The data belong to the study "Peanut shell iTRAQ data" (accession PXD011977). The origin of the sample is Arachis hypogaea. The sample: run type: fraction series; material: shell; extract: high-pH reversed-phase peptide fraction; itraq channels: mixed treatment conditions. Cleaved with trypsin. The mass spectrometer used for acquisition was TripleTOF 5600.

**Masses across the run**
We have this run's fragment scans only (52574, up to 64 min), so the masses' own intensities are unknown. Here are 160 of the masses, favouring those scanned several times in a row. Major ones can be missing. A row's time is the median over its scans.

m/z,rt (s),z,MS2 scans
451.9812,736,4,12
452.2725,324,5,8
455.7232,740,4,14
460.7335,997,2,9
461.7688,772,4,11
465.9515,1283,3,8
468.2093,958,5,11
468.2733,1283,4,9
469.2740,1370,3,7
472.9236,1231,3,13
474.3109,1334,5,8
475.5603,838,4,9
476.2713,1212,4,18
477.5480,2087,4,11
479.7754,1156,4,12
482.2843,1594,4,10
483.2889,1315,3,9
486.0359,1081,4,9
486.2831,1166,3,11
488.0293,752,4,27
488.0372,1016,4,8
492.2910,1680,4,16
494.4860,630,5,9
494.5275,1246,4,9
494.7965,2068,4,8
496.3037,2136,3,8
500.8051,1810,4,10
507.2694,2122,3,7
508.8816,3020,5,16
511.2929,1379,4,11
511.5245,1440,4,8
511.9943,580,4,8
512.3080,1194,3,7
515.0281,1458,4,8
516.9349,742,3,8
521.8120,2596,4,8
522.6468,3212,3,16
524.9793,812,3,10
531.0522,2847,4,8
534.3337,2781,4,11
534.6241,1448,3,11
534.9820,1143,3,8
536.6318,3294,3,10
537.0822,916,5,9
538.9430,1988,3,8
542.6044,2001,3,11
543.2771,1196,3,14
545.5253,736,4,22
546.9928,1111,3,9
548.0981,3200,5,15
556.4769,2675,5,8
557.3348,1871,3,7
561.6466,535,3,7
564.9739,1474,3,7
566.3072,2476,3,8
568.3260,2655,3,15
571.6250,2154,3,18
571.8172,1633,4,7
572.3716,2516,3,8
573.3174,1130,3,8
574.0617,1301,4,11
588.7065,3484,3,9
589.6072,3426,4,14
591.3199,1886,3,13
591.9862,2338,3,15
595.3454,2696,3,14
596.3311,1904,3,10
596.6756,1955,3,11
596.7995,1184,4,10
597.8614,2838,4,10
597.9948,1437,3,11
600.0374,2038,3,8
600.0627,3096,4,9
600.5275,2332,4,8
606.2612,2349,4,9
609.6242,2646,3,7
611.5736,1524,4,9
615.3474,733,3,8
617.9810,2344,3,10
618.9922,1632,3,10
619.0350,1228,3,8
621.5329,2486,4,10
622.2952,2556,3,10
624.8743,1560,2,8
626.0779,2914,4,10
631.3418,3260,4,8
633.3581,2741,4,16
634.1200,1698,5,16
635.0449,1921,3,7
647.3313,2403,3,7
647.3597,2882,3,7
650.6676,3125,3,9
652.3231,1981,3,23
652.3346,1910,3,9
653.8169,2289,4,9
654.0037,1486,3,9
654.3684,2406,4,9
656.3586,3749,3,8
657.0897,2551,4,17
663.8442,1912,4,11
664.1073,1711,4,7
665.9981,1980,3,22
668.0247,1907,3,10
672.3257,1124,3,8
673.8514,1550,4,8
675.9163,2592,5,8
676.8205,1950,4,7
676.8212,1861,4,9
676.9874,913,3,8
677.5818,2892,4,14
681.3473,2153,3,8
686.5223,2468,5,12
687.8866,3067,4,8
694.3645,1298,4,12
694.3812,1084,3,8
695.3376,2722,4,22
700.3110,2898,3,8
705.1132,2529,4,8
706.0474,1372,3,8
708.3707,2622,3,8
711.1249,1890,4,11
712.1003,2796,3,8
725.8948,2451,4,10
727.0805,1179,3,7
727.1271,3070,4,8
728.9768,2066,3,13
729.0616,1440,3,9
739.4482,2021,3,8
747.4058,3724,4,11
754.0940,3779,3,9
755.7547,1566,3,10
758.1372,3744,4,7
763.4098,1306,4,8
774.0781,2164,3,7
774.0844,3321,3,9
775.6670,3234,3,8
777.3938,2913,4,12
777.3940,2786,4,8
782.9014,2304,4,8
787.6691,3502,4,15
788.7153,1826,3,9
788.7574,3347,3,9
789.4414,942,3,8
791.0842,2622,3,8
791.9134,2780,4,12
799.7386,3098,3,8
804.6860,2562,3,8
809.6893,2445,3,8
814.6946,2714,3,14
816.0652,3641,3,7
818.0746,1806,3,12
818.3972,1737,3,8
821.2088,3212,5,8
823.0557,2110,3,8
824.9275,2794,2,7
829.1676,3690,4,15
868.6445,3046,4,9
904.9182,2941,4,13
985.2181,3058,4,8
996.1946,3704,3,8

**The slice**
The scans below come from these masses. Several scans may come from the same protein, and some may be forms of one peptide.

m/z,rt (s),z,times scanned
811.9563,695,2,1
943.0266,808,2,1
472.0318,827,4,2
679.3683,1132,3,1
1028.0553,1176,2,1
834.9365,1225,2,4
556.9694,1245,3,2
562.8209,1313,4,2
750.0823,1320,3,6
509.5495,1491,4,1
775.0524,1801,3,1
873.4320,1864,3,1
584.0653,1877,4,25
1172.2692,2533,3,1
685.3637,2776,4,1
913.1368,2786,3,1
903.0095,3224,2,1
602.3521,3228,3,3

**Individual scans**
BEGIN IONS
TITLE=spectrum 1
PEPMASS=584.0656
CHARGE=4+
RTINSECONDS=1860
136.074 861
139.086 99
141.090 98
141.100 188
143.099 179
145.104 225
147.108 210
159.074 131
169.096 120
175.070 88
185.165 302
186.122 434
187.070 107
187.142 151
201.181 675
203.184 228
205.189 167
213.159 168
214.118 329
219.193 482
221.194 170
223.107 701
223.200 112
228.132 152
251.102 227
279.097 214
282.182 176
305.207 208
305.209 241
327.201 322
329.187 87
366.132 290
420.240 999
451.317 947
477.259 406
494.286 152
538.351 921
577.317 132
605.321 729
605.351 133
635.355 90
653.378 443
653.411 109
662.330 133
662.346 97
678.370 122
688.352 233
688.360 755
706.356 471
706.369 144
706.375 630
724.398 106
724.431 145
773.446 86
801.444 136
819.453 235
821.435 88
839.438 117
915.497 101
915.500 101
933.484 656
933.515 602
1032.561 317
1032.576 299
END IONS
Interpreted peaks: -
Top candidate: none found

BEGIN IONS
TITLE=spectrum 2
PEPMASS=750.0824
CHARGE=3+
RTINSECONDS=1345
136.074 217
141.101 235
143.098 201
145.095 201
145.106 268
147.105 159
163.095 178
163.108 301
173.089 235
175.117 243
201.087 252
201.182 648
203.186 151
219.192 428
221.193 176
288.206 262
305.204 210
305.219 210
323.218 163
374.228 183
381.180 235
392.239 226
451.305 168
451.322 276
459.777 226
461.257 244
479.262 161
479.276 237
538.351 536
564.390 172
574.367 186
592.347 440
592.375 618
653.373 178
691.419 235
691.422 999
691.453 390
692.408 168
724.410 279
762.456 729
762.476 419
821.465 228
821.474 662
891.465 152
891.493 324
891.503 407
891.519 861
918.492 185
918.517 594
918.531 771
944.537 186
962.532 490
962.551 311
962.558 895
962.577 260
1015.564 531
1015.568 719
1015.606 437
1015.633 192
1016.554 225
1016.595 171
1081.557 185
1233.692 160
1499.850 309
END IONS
Interpreted peaks: y1 +K(itraq8) at 451.322 | y2 +S at 538.351 | y3 +D at 653.373 | y4 +A at 724.410 | y5 +P at 821.465 | y6 +P at 918.517 | y7 +P at 1015.568 | b1 +(itraq8)-S at 392.239 | b2 +S at 479.276 | b4 +LV at 691.422 | b5 +A at 762.476 | b6 +E at 891.503 | b7 +A at 962.551 | b10 +VAT at 1233.692 | b2-H2O at 461.257 | b7-H2O at 944.537
Top candidate: (itraq8)-SSLVAEAVATPPPADSK(itraq8) - 99%
Protein: Translation elongation factor EF1B beta/delta subunit guanine nucleotide exchange domain-containing protein (Ahy_B09g095099, A0A444XCY9)

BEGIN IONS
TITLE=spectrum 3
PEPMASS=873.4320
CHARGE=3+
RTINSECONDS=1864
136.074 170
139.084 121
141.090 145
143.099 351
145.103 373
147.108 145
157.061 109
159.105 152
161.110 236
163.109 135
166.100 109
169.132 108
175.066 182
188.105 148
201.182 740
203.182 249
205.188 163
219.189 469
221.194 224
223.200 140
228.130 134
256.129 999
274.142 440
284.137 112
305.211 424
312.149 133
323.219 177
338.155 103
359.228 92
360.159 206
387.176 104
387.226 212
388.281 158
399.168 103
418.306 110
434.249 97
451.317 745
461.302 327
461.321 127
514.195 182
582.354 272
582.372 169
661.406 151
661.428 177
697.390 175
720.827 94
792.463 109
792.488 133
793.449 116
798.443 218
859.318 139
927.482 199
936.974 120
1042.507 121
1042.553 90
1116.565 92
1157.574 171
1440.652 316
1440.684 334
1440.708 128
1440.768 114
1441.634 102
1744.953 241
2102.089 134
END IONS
Interpreted peaks: y1 +K(itraq8) at 451.317 | y2 +M at 582.354 | y3 +D at 697.390 | y4 +T at 798.443 | y5 +E at 927.482 | y6 +D at 1042.507 | y9 +PWD at 1440.652 | y9++ at 720.827 | y10++ +K(itraq8) at 936.974 | y13++ +MDI at 1116.565 | b3 +SSV at 274.142 | b4 +L at 387.226 | b2-H2O at 157.061 | b3-H2O at 256.129 | a4 at 359.228 | LMD internal at 360.159 | PWD internal at 399.168 | PWDD internal at 514.195 | MDIK(itraq8) internal at 792.463 | whole tag at 305.211
Top candidate: SSVLMDIK(itraq8)PWDDETDMK(itraq8) - 99%
Protein: Translation elongation factor EF1B beta/delta subunit guanine nucleotide exchange domain-containing protein (Ahy_B09g095099, A0A444XCY9)

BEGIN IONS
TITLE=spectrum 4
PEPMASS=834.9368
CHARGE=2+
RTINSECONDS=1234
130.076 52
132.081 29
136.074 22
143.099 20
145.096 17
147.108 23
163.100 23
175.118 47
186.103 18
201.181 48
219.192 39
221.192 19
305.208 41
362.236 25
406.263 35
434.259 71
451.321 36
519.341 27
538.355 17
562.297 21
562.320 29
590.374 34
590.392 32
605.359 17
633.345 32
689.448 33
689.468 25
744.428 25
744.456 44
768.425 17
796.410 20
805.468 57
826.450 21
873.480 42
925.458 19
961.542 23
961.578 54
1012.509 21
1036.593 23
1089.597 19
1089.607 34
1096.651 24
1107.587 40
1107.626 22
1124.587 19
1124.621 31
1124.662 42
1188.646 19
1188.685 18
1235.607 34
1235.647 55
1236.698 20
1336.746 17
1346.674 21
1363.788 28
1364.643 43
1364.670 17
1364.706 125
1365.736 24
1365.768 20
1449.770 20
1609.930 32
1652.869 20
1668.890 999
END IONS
Interpreted peaks: y1 +R at 175.118 | y6 at 744.428 | y7 +E at 873.480 | y9 +AY at 1107.587 | y10 +Q at 1235.647 | b1 +(itraq8)-E at 434.259 | b2 +Q at 562.320 | b3 +A at 633.345 | b4 +Y at 796.410 | b5 +E at 925.458 | b8-H2O at 1235.607 | b9-NH3 at 1364.670 | a1 at 406.263 | a3 at 605.359 | a4 at 768.425 | p at 1668.890 | Imm-Y at 136.074
Top candidate: (itraq8)-EQAYESIQQLR - 99%
Protein: Proton pump-interactor (Ahy_A08g040268, A0A445BYS0)

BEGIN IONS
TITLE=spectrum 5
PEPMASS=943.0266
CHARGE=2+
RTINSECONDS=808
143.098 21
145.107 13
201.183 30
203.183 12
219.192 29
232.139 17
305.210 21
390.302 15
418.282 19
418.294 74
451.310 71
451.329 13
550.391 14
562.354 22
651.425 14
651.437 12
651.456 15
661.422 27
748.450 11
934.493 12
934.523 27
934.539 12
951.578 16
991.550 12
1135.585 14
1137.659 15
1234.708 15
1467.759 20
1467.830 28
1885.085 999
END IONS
Interpreted peaks: y1 +K(itraq8) at 451.310 | y2 +V at 550.391 | y3 +T at 651.437 | y7 at 951.578 | y9 +GE at 1137.659 | b1 +(itraq8)-I at 418.294 | b3 +SG at 562.354 | b4 +V at 661.422 | b5 +S at 748.450 | b7 +GE at 934.523 | b8 +G at 991.550 | b10 +SG at 1135.585 | a1 at 390.302 | p-NH3++ at 934.539 | p at 1885.085
Top candidate: (itraq8)-ISGVSGEGSGVTVK(itraq8) - 99%
Protein: a variant or close relative of Translation elongation factor EF1B beta/delta subunit guanine nucleotide exchange domain-containing protein (Ahy_B09g095099, A0A444XCY9)

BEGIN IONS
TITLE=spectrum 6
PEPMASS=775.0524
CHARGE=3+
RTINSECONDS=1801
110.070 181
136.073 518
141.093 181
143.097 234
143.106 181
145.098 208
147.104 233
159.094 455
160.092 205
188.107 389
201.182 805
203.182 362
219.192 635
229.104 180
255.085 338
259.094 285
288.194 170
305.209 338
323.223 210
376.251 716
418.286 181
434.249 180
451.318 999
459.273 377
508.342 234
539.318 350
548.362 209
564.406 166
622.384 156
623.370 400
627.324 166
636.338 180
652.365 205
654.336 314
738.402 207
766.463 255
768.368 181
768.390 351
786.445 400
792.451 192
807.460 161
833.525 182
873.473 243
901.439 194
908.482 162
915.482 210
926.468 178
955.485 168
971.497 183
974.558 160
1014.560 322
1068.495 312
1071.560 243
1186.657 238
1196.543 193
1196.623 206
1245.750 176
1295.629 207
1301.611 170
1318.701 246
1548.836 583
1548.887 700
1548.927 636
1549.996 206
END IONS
Interpreted peaks: y1 +K(itraq8) at 451.318 | y2 +G at 508.342 | y3 +D at 623.370 | y4 +Y at 786.445 | y5 +E at 915.482 | b1 +(itraq8)-A at 376.251 | b2 +Y at 539.318 | b3 +D at 654.336 | b4 +N at 768.390 | b6 +WN at 1068.495 | b7 +Q at 1196.543 | b8 +V at 1295.629 | b3-H2O at 636.338 | Imm-Y at 136.073 | Imm-W at 159.094
Top candidate: (itraq8)-AYDNWNQVIEYDGK(itraq8) - 99%
Protein: Calmodulin-binding protein (Ahy_B03g066129, A0A445A3H0)

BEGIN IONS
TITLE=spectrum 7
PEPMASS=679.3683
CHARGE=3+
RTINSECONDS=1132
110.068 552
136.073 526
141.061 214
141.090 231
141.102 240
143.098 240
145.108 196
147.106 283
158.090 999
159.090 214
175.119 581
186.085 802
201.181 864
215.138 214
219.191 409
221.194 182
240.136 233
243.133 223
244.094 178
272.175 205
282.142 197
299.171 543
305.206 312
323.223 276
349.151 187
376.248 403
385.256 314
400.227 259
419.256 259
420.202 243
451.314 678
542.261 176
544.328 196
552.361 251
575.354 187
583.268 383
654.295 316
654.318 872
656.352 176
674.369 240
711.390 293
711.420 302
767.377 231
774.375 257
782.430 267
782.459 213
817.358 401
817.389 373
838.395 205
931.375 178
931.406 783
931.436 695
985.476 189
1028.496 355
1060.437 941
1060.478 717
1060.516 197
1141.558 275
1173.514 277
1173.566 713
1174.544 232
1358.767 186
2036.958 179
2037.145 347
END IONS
Interpreted peaks: y1 +R at 175.119 | y2 +P at 272.175 | y3 +L at 385.256 | y9 at 1028.496 | b1 +(itraq8)-A at 376.248 | b4 +PTH at 711.420 | b5 +A at 782.459 | y1-NH3 at 158.090
Top candidate: (itraq8)-APTHAILNEEGVDLPR - 90%
Protein: Protein kinase domain-containing protein (Ahy_A03g010720, A0A445DNB1)

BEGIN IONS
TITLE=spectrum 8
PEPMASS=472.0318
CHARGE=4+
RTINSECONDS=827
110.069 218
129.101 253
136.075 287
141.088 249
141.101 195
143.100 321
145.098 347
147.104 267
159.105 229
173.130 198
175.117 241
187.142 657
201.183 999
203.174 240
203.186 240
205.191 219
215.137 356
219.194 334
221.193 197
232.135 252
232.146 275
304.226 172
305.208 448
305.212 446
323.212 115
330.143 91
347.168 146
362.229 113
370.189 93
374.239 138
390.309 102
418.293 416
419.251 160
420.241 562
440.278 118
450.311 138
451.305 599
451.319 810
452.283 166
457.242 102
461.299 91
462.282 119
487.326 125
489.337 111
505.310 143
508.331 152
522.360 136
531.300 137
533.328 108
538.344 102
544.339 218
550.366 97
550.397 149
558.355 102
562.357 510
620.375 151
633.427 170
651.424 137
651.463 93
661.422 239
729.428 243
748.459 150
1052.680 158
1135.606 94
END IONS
Same neutral mass as scan 5, in a different charge state and at about the same time. Shared peaks include that scan's b1, b3, b4, b5, b10, y1, y2 and y3.
Interpreted peaks: y1 +K(itraq8) at 451.319 | y2 +V at 550.397 | y3 +T at 651.424 | b1 +(itraq8)-I at 418.293 | b3 +SG at 562.357 | b4 +V at 661.422 | b5 +S at 748.459 | b10 at 1135.606 | y3-H2O at 633.427 | b2-H2O at 487.326 | b3-H2O at 544.339 | a1 at 390.309 | whole tag at 305.212
Top candidate: (itraq8)-ISGVSGEGSGVTVK(itraq8) - 99%
Protein: a variant or close relative of Translation elongation factor EF1B beta/delta subunit guanine nucleotide exchange domain-containing protein (Ahy_B09g095099, A0A444XCY9)

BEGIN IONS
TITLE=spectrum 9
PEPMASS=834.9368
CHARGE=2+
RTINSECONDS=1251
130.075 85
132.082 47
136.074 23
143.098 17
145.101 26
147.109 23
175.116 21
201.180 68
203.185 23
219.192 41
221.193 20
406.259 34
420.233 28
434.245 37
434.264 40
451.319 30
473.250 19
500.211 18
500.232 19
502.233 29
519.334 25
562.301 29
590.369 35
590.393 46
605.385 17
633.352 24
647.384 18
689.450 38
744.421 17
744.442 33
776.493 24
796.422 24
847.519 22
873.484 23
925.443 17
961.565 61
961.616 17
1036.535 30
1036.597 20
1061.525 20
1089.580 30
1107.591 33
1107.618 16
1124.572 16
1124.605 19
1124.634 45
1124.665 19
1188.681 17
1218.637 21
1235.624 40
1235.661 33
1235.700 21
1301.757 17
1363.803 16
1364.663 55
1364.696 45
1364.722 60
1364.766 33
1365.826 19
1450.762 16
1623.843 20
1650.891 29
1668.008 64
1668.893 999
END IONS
The same precursor as scan 4 and at about the same time. The peaks in common include that scan's b3, b4, b5, y1, y6, y7, y9 and y10.
Interpreted peaks: y1 +R at 175.116 | y6 at 744.442 | y7 +E at 873.484 | y8 +Y at 1036.535 | y9 +A at 1107.591 | y10 +Q at 1235.624 | b3 +(itraq8)-EQA at 633.352 | b4 +Y at 796.422 | b5 +E at 925.443 | y9-H2O at 1089.580 | b9-NH3 at 1364.663 | a1 at 406.259 | p at 1668.893 | Imm-Y at 136.074
Top candidate: (itraq8)-EQAYESIQQLR - 90%
Protein: Proton pump-interactor (Ahy_A08g040268, A0A445BYS0)

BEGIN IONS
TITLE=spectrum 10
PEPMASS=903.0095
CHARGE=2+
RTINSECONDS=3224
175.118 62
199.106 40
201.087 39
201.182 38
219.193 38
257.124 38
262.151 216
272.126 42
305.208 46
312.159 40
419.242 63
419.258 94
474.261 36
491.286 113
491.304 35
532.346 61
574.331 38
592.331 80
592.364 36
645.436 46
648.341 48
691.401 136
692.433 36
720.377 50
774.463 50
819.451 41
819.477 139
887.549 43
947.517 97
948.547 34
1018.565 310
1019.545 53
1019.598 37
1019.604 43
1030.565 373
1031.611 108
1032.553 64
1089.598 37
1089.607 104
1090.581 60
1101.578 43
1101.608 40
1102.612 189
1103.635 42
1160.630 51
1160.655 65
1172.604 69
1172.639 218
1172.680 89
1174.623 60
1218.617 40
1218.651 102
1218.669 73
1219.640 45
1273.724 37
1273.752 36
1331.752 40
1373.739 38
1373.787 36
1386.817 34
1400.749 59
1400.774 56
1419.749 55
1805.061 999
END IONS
Interpreted peaks: y1 +R at 175.118 | y6 at 774.463 | y7 +I at 887.549 | y10 +SGE at 1160.630 | y11 +L at 1273.724 | y12 +L at 1386.817 | b1 +(itraq8)-N at 419.258 | b2 +L at 532.346 | b3 +L at 645.436 | b7 at 1031.611 | p at 1805.061
Top candidate: (itraq8)-NLLSGEIPELLFR - 90%
Protein: Protein kinase domain-containing protein (Ahy_A03g010720, A0A445DNB1)
Further peaks fit a co-eluting peptide: (itraq8)-WTVQQAAELSIAAPTIAASLDSR [z=3] - y2 at 262.151 | y6 at 648.341 | b4 at 819.477 | b6 at 1018.565 | y10 at 1030.565 | b7 at 1089.607 | y11 at 1101.608 | y12 at 1172.639 | b8 at 1218.651

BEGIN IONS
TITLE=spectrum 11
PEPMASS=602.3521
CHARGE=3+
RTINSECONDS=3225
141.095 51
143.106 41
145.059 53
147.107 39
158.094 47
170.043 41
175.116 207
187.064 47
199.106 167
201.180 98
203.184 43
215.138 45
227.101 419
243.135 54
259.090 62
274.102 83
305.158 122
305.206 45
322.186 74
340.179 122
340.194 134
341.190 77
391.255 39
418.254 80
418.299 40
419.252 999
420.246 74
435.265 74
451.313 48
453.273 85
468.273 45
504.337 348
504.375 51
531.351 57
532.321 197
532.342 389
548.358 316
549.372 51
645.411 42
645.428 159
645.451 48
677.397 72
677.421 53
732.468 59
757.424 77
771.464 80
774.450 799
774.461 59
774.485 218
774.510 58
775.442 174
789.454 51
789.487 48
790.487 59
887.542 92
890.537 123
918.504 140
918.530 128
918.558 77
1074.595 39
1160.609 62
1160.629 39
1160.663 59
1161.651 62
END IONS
Same neutral mass as scan 10, in a different charge state and at about the same time. Recurring here: scan 10's b1, b2, b3, y1, y6, y7 and y10.
Interpreted peaks: y1 +R at 175.116 | y2 +F at 322.186 | y3 +L at 435.265 | y4 +L at 548.358 | y5 +E at 677.397 | y6 +P at 774.450 | y7 +I at 887.542 | y10 +SGE at 1160.629 | b1 +(itraq8)-N at 419.252 | b2 +L at 532.342 | b3 +L at 645.428 | b4 +S at 732.468 | b5 +G at 789.487 | b6 +E at 918.530 | y1-NH3 at 158.094 | y2-NH3 at 305.158 | y6-NH3 at 757.424 | b5-H2O at 771.464 | a1 at 391.255 | a2 at 504.337 | PE-CO internal at 199.106 | EI-CO internal at 215.138 | PE internal at 227.101 | EI internal at 243.135 | SGE internal at 274.102 | IPEL internal at 453.273
Top candidate: (itraq8)-NLLSGEIPELLFR - 99%
Protein: Protein kinase domain-containing protein (Ahy_A03g010720, A0A445DNB1)

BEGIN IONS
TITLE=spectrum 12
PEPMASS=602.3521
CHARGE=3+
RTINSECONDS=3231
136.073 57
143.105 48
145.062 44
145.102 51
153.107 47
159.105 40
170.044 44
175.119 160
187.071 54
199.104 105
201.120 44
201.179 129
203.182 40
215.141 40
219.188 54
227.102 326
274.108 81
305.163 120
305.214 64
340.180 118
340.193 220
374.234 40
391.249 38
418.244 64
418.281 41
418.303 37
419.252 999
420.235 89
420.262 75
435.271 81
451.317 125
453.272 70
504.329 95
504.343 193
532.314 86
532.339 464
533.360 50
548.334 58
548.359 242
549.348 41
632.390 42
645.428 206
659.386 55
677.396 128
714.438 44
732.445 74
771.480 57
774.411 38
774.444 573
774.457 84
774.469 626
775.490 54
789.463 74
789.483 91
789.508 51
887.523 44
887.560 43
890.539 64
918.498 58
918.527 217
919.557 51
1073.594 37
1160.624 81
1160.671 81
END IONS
Same precursor as scan 11 and at about the same time. Recurring here: scan 11's b6, y1, y3, y4, y5, y6, y7 and y10.
Interpreted peaks: y1 +R at 175.119 | y3 +LF at 435.271 | y4 +L at 548.359 | y5 +E at 677.396 | y6 +P at 774.457 | y7 +I at 887.523 | y9 +GE at 1073.594 | y10 +S at 1160.624 | b1 +(itraq8)-N at 419.252 | b2 +L at 532.339 | b3 +L at 645.428 | b4 +S at 732.445 | b5 +G at 789.483 | b6 +E at 918.527 | y2-NH3 at 305.163 | y3-NH3 at 418.244 | y5-H2O at 659.386 | b4-H2O at 714.438 | b5-H2O at 771.480 | a2 at 504.343 | SG internal at 145.062 | GE internal at 187.071 | PE internal at 227.102 | IPEL internal at 453.272 | whole tag at 305.214
Top candidate: (itraq8)-NLLSGEIPELLFR - 99%
Protein: Protein kinase domain-containing protein (Ahy_A03g010720, A0A445DNB1)

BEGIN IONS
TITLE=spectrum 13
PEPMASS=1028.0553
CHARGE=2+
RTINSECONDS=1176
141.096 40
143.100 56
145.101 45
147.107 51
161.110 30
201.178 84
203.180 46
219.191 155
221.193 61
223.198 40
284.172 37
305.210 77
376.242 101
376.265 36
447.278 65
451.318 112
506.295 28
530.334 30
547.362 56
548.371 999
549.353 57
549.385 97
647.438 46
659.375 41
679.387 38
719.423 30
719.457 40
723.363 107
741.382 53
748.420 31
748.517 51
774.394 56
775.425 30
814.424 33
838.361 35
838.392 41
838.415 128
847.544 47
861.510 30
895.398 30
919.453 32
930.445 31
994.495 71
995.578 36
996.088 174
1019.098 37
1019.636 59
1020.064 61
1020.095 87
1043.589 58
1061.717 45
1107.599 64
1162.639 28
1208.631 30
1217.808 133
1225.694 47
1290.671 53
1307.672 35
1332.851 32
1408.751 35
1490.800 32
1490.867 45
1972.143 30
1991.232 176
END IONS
Interpreted peaks: y1 +K(itraq8) at 451.318 | y2 +P at 548.371 | y3 +V at 647.438 | y5 +VT at 847.544 | b2 +(itraq8)-AA at 447.278 | b4 +M(ox)E at 723.363 | b5 +D at 838.392 | b6 +G at 895.398 | b7 +V at 994.495 | b9 +LT at 1208.631 | b10 +V at 1307.672 | b11 +T at 1408.751 | b5-CH4SO at 774.394 | p-CH4SO++ at 996.088 | p-H2O++ at 1019.098
Top candidate: (itraq8)-AAM(ox)EDGVLTVTVPK(itraq8) - 99%
Protein: SHSP domain-containing protein (Ahy_B07g087831, A0A444YD32)

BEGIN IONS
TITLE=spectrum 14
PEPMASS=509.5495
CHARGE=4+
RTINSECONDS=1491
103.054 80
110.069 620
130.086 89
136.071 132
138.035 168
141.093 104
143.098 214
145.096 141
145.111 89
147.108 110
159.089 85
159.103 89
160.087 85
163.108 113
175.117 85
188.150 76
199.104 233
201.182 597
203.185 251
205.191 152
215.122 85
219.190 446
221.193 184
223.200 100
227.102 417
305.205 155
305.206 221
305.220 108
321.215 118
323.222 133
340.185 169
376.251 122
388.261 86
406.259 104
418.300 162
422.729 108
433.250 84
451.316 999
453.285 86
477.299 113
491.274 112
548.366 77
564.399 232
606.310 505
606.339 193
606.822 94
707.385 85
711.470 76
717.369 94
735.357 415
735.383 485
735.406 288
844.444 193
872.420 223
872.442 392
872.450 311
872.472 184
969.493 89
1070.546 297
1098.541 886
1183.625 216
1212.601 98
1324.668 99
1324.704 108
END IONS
Interpreted peaks: y1 +K(itraq8) at 451.316 | y2 +L at 564.399 | y3 +F at 711.470 | b1 +(itraq8)-T at 406.259 | b2 +A at 477.299 | b3 +E at 606.339 | b4 +E at 735.383 | b5 +H at 872.442 | b6 +P at 969.493 | b7 +E at 1098.541 | b8++ +I at 606.310 | b9 +L at 1324.704 | b4-H2O at 717.369 | a4 at 707.385 | a5 at 844.444 | a7 at 1070.546 | PEI internal at 340.185 | Imm-H at 110.069
Top candidate: (itraq8)-TAEEHPEILFLK(itraq8) - 99%
Protein: Thioredoxin domain-containing protein (Ahy_B05g074600, A0A444YZC5)

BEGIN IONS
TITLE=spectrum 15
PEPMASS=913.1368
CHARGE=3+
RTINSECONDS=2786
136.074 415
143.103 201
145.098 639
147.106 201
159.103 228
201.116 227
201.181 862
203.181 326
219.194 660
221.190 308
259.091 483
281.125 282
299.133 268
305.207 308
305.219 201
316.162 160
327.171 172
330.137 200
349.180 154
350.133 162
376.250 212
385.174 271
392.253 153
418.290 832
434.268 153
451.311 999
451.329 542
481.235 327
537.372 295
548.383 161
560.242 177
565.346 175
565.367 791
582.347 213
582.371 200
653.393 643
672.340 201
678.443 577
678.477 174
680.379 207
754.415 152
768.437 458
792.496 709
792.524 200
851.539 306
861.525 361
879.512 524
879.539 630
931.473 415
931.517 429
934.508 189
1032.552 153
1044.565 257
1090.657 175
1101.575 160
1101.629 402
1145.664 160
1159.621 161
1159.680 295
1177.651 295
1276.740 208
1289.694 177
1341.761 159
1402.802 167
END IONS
Interpreted peaks: y1 +K(itraq8) at 451.311 | y3 +AM at 653.393 | y4 +D at 768.437 | y5 +Y at 931.473 | y6 +I at 1044.565 | y7 +G at 1101.575 | b1 +(itraq8)-L at 418.290 | b2 +F at 565.367 | b3 +I at 678.443 | b4 +N at 792.496 | b5 +S at 879.512 | b9 at 1177.651 | b10 +V at 1276.740 | y10-NH3++ at 672.340 | b5-H2O at 861.525 | b9-H2O at 1159.621 | a2 at 537.372 | NSP-H2O internal at 281.125 | NSP internal at 299.133 | YDA internal at 350.133 | Imm-Y at 136.074
Top candidate: (itraq8)-LFINSPGGSVTAGMGIYDAMK(itraq8) - 99%
Protein: ATP-dependent Clp protease proteolytic subunit (Ahy_A04g018417, A0A445DDN5)

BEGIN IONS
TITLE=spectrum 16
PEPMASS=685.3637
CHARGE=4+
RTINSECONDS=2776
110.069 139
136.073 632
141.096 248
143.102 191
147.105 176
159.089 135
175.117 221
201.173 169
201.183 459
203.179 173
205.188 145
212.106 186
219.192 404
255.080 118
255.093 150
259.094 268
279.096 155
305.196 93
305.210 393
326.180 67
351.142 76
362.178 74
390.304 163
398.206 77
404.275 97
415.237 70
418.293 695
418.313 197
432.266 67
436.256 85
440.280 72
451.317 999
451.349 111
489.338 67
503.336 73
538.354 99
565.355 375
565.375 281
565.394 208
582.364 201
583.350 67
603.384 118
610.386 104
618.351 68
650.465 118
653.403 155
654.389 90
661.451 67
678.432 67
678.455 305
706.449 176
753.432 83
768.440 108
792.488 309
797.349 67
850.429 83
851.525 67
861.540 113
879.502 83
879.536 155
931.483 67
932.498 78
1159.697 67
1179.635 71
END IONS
Interpreted peaks: y1 +K(itraq8) at 451.317 | y2 +M at 582.364 | y3 +A at 653.403 | y4 +D at 768.440 | y5 +Y at 931.483 | b1 +(itraq8)-L at 418.293 | b2 +F at 565.375 | b3 +I at 678.455 | b4 +N at 792.488 | b5 +S at 879.536 | a1 at 390.304 | a3 at 650.465 | PGG internal at 212.106 | PGGSV internal at 398.206 | Imm-Y at 136.073
Top candidate: (itraq8)-LFINSPGGSVTAGMGIYDAMK(itraq8) via the M+1 peak - 90%
Protein: ATP-dependent Clp protease proteolytic subunit (Ahy_A04g018417, A0A445DDN5)

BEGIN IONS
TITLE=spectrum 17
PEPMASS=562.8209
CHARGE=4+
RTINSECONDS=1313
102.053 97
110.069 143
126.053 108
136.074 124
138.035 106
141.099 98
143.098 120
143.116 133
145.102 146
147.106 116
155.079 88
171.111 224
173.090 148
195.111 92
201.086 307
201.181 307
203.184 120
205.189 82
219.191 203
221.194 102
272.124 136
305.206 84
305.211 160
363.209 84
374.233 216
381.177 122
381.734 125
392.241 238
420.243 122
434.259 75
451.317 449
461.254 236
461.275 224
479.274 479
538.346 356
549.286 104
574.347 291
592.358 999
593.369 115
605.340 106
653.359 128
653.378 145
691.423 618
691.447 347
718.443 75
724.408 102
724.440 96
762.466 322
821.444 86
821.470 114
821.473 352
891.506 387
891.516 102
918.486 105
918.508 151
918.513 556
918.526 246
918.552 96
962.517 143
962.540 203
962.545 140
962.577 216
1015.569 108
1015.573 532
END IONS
Same neutral mass as scan 2, in a different charge state. Shared peaks include that scan's b7, y1, y2, y3, y4, y5, y6 and y7.
Interpreted peaks: y1 +K(itraq8) at 451.317 | y2 +S at 538.346 | y3 +D at 653.378 | y4 +A at 724.408 | y5 +P at 821.470 | y6 +P at 918.526 | y7 +P at 1015.573 | b1 +(itraq8)-S at 392.241 | b2 +S at 479.274 | b3 +L at 592.358 | b4 +V at 691.423 | b5 +A at 762.466 | b6 +E at 891.506 | b7 +A at 962.545 | b2-H2O at 461.275 | b3-H2O at 574.347 | VA-CO internal at 143.116 | AT-H2O internal at 155.079 | VA internal at 171.111 | AT internal at 173.090 | PP internal at 195.111 | AE internal at 201.086 | AEA internal at 272.124 | PPAD internal at 381.177 | whole tag at 305.211
Top candidate: (itraq8)-SSLVAEAVATPPPADSK(itraq8) - 99%
Protein: Translation elongation factor EF1B beta/delta subunit guanine nucleotide exchange domain-containing protein (Ahy_B09g095099, A0A444XCY9)

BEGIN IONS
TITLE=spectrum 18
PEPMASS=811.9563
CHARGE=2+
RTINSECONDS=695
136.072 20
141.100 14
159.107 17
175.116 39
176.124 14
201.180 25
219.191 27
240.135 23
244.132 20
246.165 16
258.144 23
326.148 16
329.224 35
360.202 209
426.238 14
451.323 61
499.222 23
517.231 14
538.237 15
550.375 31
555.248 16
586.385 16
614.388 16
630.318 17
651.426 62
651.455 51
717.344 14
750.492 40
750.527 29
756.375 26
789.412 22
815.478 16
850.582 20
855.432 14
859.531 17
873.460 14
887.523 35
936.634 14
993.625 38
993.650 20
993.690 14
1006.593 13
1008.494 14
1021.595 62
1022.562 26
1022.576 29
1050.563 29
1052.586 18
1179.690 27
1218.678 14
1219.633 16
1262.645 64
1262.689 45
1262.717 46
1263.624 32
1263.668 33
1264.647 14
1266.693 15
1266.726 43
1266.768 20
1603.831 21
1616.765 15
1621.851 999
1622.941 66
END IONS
Interpreted peaks: y1 +K(itraq8) at 451.323 | y3 +TV at 651.426 | y4 +V at 750.492 | y7 +GSV at 993.625 | y9 +GE at 1179.690 | y10 +S at 1266.726 | b3 +ISG at 258.144 | b7 at 630.318 | b3-H2O at 240.135 | b5-H2O at 426.238 | b10-H2O at 855.432
Top candidate: ISGVSGEGSVVTVK(itraq8) - 90%
Protein: Translation elongation factor EF1B beta/delta subunit guanine nucleotide exchange domain-containing protein (Ahy_B09g095099, A0A444XCY9)

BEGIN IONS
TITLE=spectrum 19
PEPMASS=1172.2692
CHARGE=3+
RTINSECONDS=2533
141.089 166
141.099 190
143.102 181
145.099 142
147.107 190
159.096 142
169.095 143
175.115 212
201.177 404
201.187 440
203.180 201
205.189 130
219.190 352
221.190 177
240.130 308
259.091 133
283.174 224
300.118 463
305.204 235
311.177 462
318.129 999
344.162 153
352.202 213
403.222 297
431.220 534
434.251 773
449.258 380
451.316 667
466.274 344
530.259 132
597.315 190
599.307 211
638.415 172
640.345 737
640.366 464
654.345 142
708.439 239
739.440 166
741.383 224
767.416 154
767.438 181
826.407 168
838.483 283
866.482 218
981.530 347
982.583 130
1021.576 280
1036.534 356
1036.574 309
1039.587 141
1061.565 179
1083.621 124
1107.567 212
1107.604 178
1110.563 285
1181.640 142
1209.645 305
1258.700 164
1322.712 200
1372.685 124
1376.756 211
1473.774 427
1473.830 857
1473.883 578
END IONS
Interpreted peaks: y4 at 466.274 | y6 +SS at 640.345 | y8 +AD at 826.407 | y10 +PI at 1036.534 | y11 +A at 1107.567 | y14 +GLV at 1376.756 | y15 +P at 1473.830 | y18++ +DGK(itraq8) at 1039.587 | b1 +(itraq8)-E at 434.251 | b2 +Y at 597.315 | b3 +G at 654.345 | b4 +L at 767.416 | b5 +V at 866.482 | b6 +D at 981.530 | b7 +E at 1110.563 | b8 +V at 1209.645 | b9 +I at 1322.712 | y3-NH3 at 352.202 | y4-NH3 at 449.258 | y22-H2O++ at 1258.700 | b14-NH3++ at 1061.565 | a8 at 1181.640
Top candidate: (itraq8)-EYGLVDEVIDDGK(itraq8)PGLVAPIADSSPPPR - 99%
Protein: ATP-dependent Clp protease proteolytic subunit (Ahy_A04g018417, A0A445DDN5)

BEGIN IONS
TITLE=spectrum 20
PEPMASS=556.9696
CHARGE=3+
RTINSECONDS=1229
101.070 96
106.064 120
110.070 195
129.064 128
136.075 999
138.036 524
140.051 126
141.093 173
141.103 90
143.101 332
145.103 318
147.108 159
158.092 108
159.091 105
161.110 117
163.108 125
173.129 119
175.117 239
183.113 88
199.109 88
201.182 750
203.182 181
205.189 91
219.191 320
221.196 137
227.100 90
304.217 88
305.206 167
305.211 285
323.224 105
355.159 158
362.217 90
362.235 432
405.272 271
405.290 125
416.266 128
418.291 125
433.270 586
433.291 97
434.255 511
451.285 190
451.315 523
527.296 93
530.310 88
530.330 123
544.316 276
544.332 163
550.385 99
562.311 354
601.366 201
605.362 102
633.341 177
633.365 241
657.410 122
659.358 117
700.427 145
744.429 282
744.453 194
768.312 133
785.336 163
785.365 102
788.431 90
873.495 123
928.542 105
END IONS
Same neutral mass as scan 4, at another charge and at about the same time. The peaks in common include scan 4's b1, b2, b3, y1, y6 and y7.
Interpreted peaks: y1 +R at 175.117 | y3 +QL at 416.266 | y4 +Q at 544.316 | y5 +I at 657.410 | y6 +S at 744.429 | y7 +E at 873.495 | b1 +(itraq8)-E at 434.255 | b2 +Q at 562.311 | b3 +A at 633.341 | y1-NH3 at 158.092 | y4-NH3 at 527.296 | a3 at 605.362 | Imm-Q at 101.070 | Imm-Y at 136.075 | whole tag at 305.211
Top candidate: (itraq8)-EQAYESIQQLR - 99%
Protein: Proton pump-interactor (Ahy_A08g040268, A0A445BYS0)

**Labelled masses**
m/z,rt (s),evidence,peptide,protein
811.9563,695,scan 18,ISGVSGEGSVVTVK(itraq8),Translation elongation factor EF1B beta/delta subunit guanine nucleotide exchange domain-containing protein (A0A444XCY9)
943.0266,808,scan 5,(itraq8)-ISGVSGEGSGVTVK(itraq8),a variant or close relative of Translation elongation factor EF1B beta/delta subunit guanine nucleotide exchange domain-containing protein (A0A444XCY9)
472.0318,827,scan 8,(itraq8)-ISGVSGEGSGVTVK(itraq8),a variant or close relative of Translation elongation factor EF1B beta/delta subunit guanine nucleotide exchange domain-containing protein (A0A444XCY9)
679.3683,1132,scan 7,(itraq8)-APTHAILNEEGVDLPR,Protein kinase domain-containing protein (A0A445DNB1)
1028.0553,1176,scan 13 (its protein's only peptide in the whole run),(itraq8)-AAM(ox)EDGVLTVTVPK(itraq8),SHSP domain-containing protein (A0A444YD32) (rests on one peptide)
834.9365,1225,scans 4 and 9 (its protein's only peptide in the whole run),(itraq8)-EQAYESIQQLR,Proton pump-interactor (A0A445BYS0) (rests on one peptide)
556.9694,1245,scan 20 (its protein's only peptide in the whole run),(itraq8)-EQAYESIQQLR,Proton pump-interactor (A0A445BYS0) (rests on one peptide)
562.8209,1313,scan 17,(itraq8)-SSLVAEAVATPPPADSK(itraq8),Translation elongation factor EF1B beta/delta subunit guanine nucleotide exchange domain-containing protein (A0A444XCY9)
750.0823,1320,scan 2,(itraq8)-SSLVAEAVATPPPADSK(itraq8),Translation elongation factor EF1B beta/delta subunit guanine nucleotide exchange domain-containing protein (A0A444XCY9)
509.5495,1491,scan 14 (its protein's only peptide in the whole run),(itraq8)-TAEEHPEILFLK(itraq8),Thioredoxin domain-containing protein (A0A444YZC5) (rests on one peptide)
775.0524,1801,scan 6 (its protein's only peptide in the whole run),(itraq8)-AYDNWNQVIEYDGK(itraq8),Calmodulin-binding protein (A0A445A3H0) (rests on one peptide)
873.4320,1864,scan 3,SSVLMDIK(itraq8)PWDDETDMK(itraq8),Translation elongation factor EF1B beta/delta subunit guanine nucleotide exchange domain-containing protein (A0A444XCY9)
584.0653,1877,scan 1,no label,-
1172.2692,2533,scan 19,(itraq8)-EYGLVDEVIDDGK(itraq8)PGLVAPIADSSPPPR,ATP-dependent Clp protease proteolytic subunit (A0A445DDN5)
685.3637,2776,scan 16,(itraq8)-LFINSPGGSVTAGMGIYDAMK(itraq8) via the M+1 peak,ATP-dependent Clp protease proteolytic subunit (A0A445DDN5)
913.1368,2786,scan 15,(itraq8)-LFINSPGGSVTAGMGIYDAMK(itraq8),ATP-dependent Clp protease proteolytic subunit (A0A445DDN5)
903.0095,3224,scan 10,(itraq8)-NLLSGEIPELLFR,Protein kinase domain-containing protein (A0A445DNB1)
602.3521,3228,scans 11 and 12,(itraq8)-NLLSGEIPELLFR,Protein kinase domain-containing protein (A0A445DNB1)

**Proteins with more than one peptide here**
- Scans 2, 3, 5, 8, 17 and 18: 4 peptides of Translation elongation factor EF1B beta/delta subunit guanine nucleotide exchange domain-containing protein (Ahy_B09g095099, A0A444XCY9) or of its close relatives.
- Scans 7, 10, 11 and 12: 2 peptides of Protein kinase domain-containing protein (Ahy_A03g010720, A0A445DNB1). These scans cover residues 126-138 and 574-589 of its 670 residues.
- Scans 15, 16 and 19: 2 peptides of ATP-dependent Clp protease proteolytic subunit (Ahy_A04g018417, A0A445DDN5). These scans cover residues 127-147 and 247-274 of its 326 residues.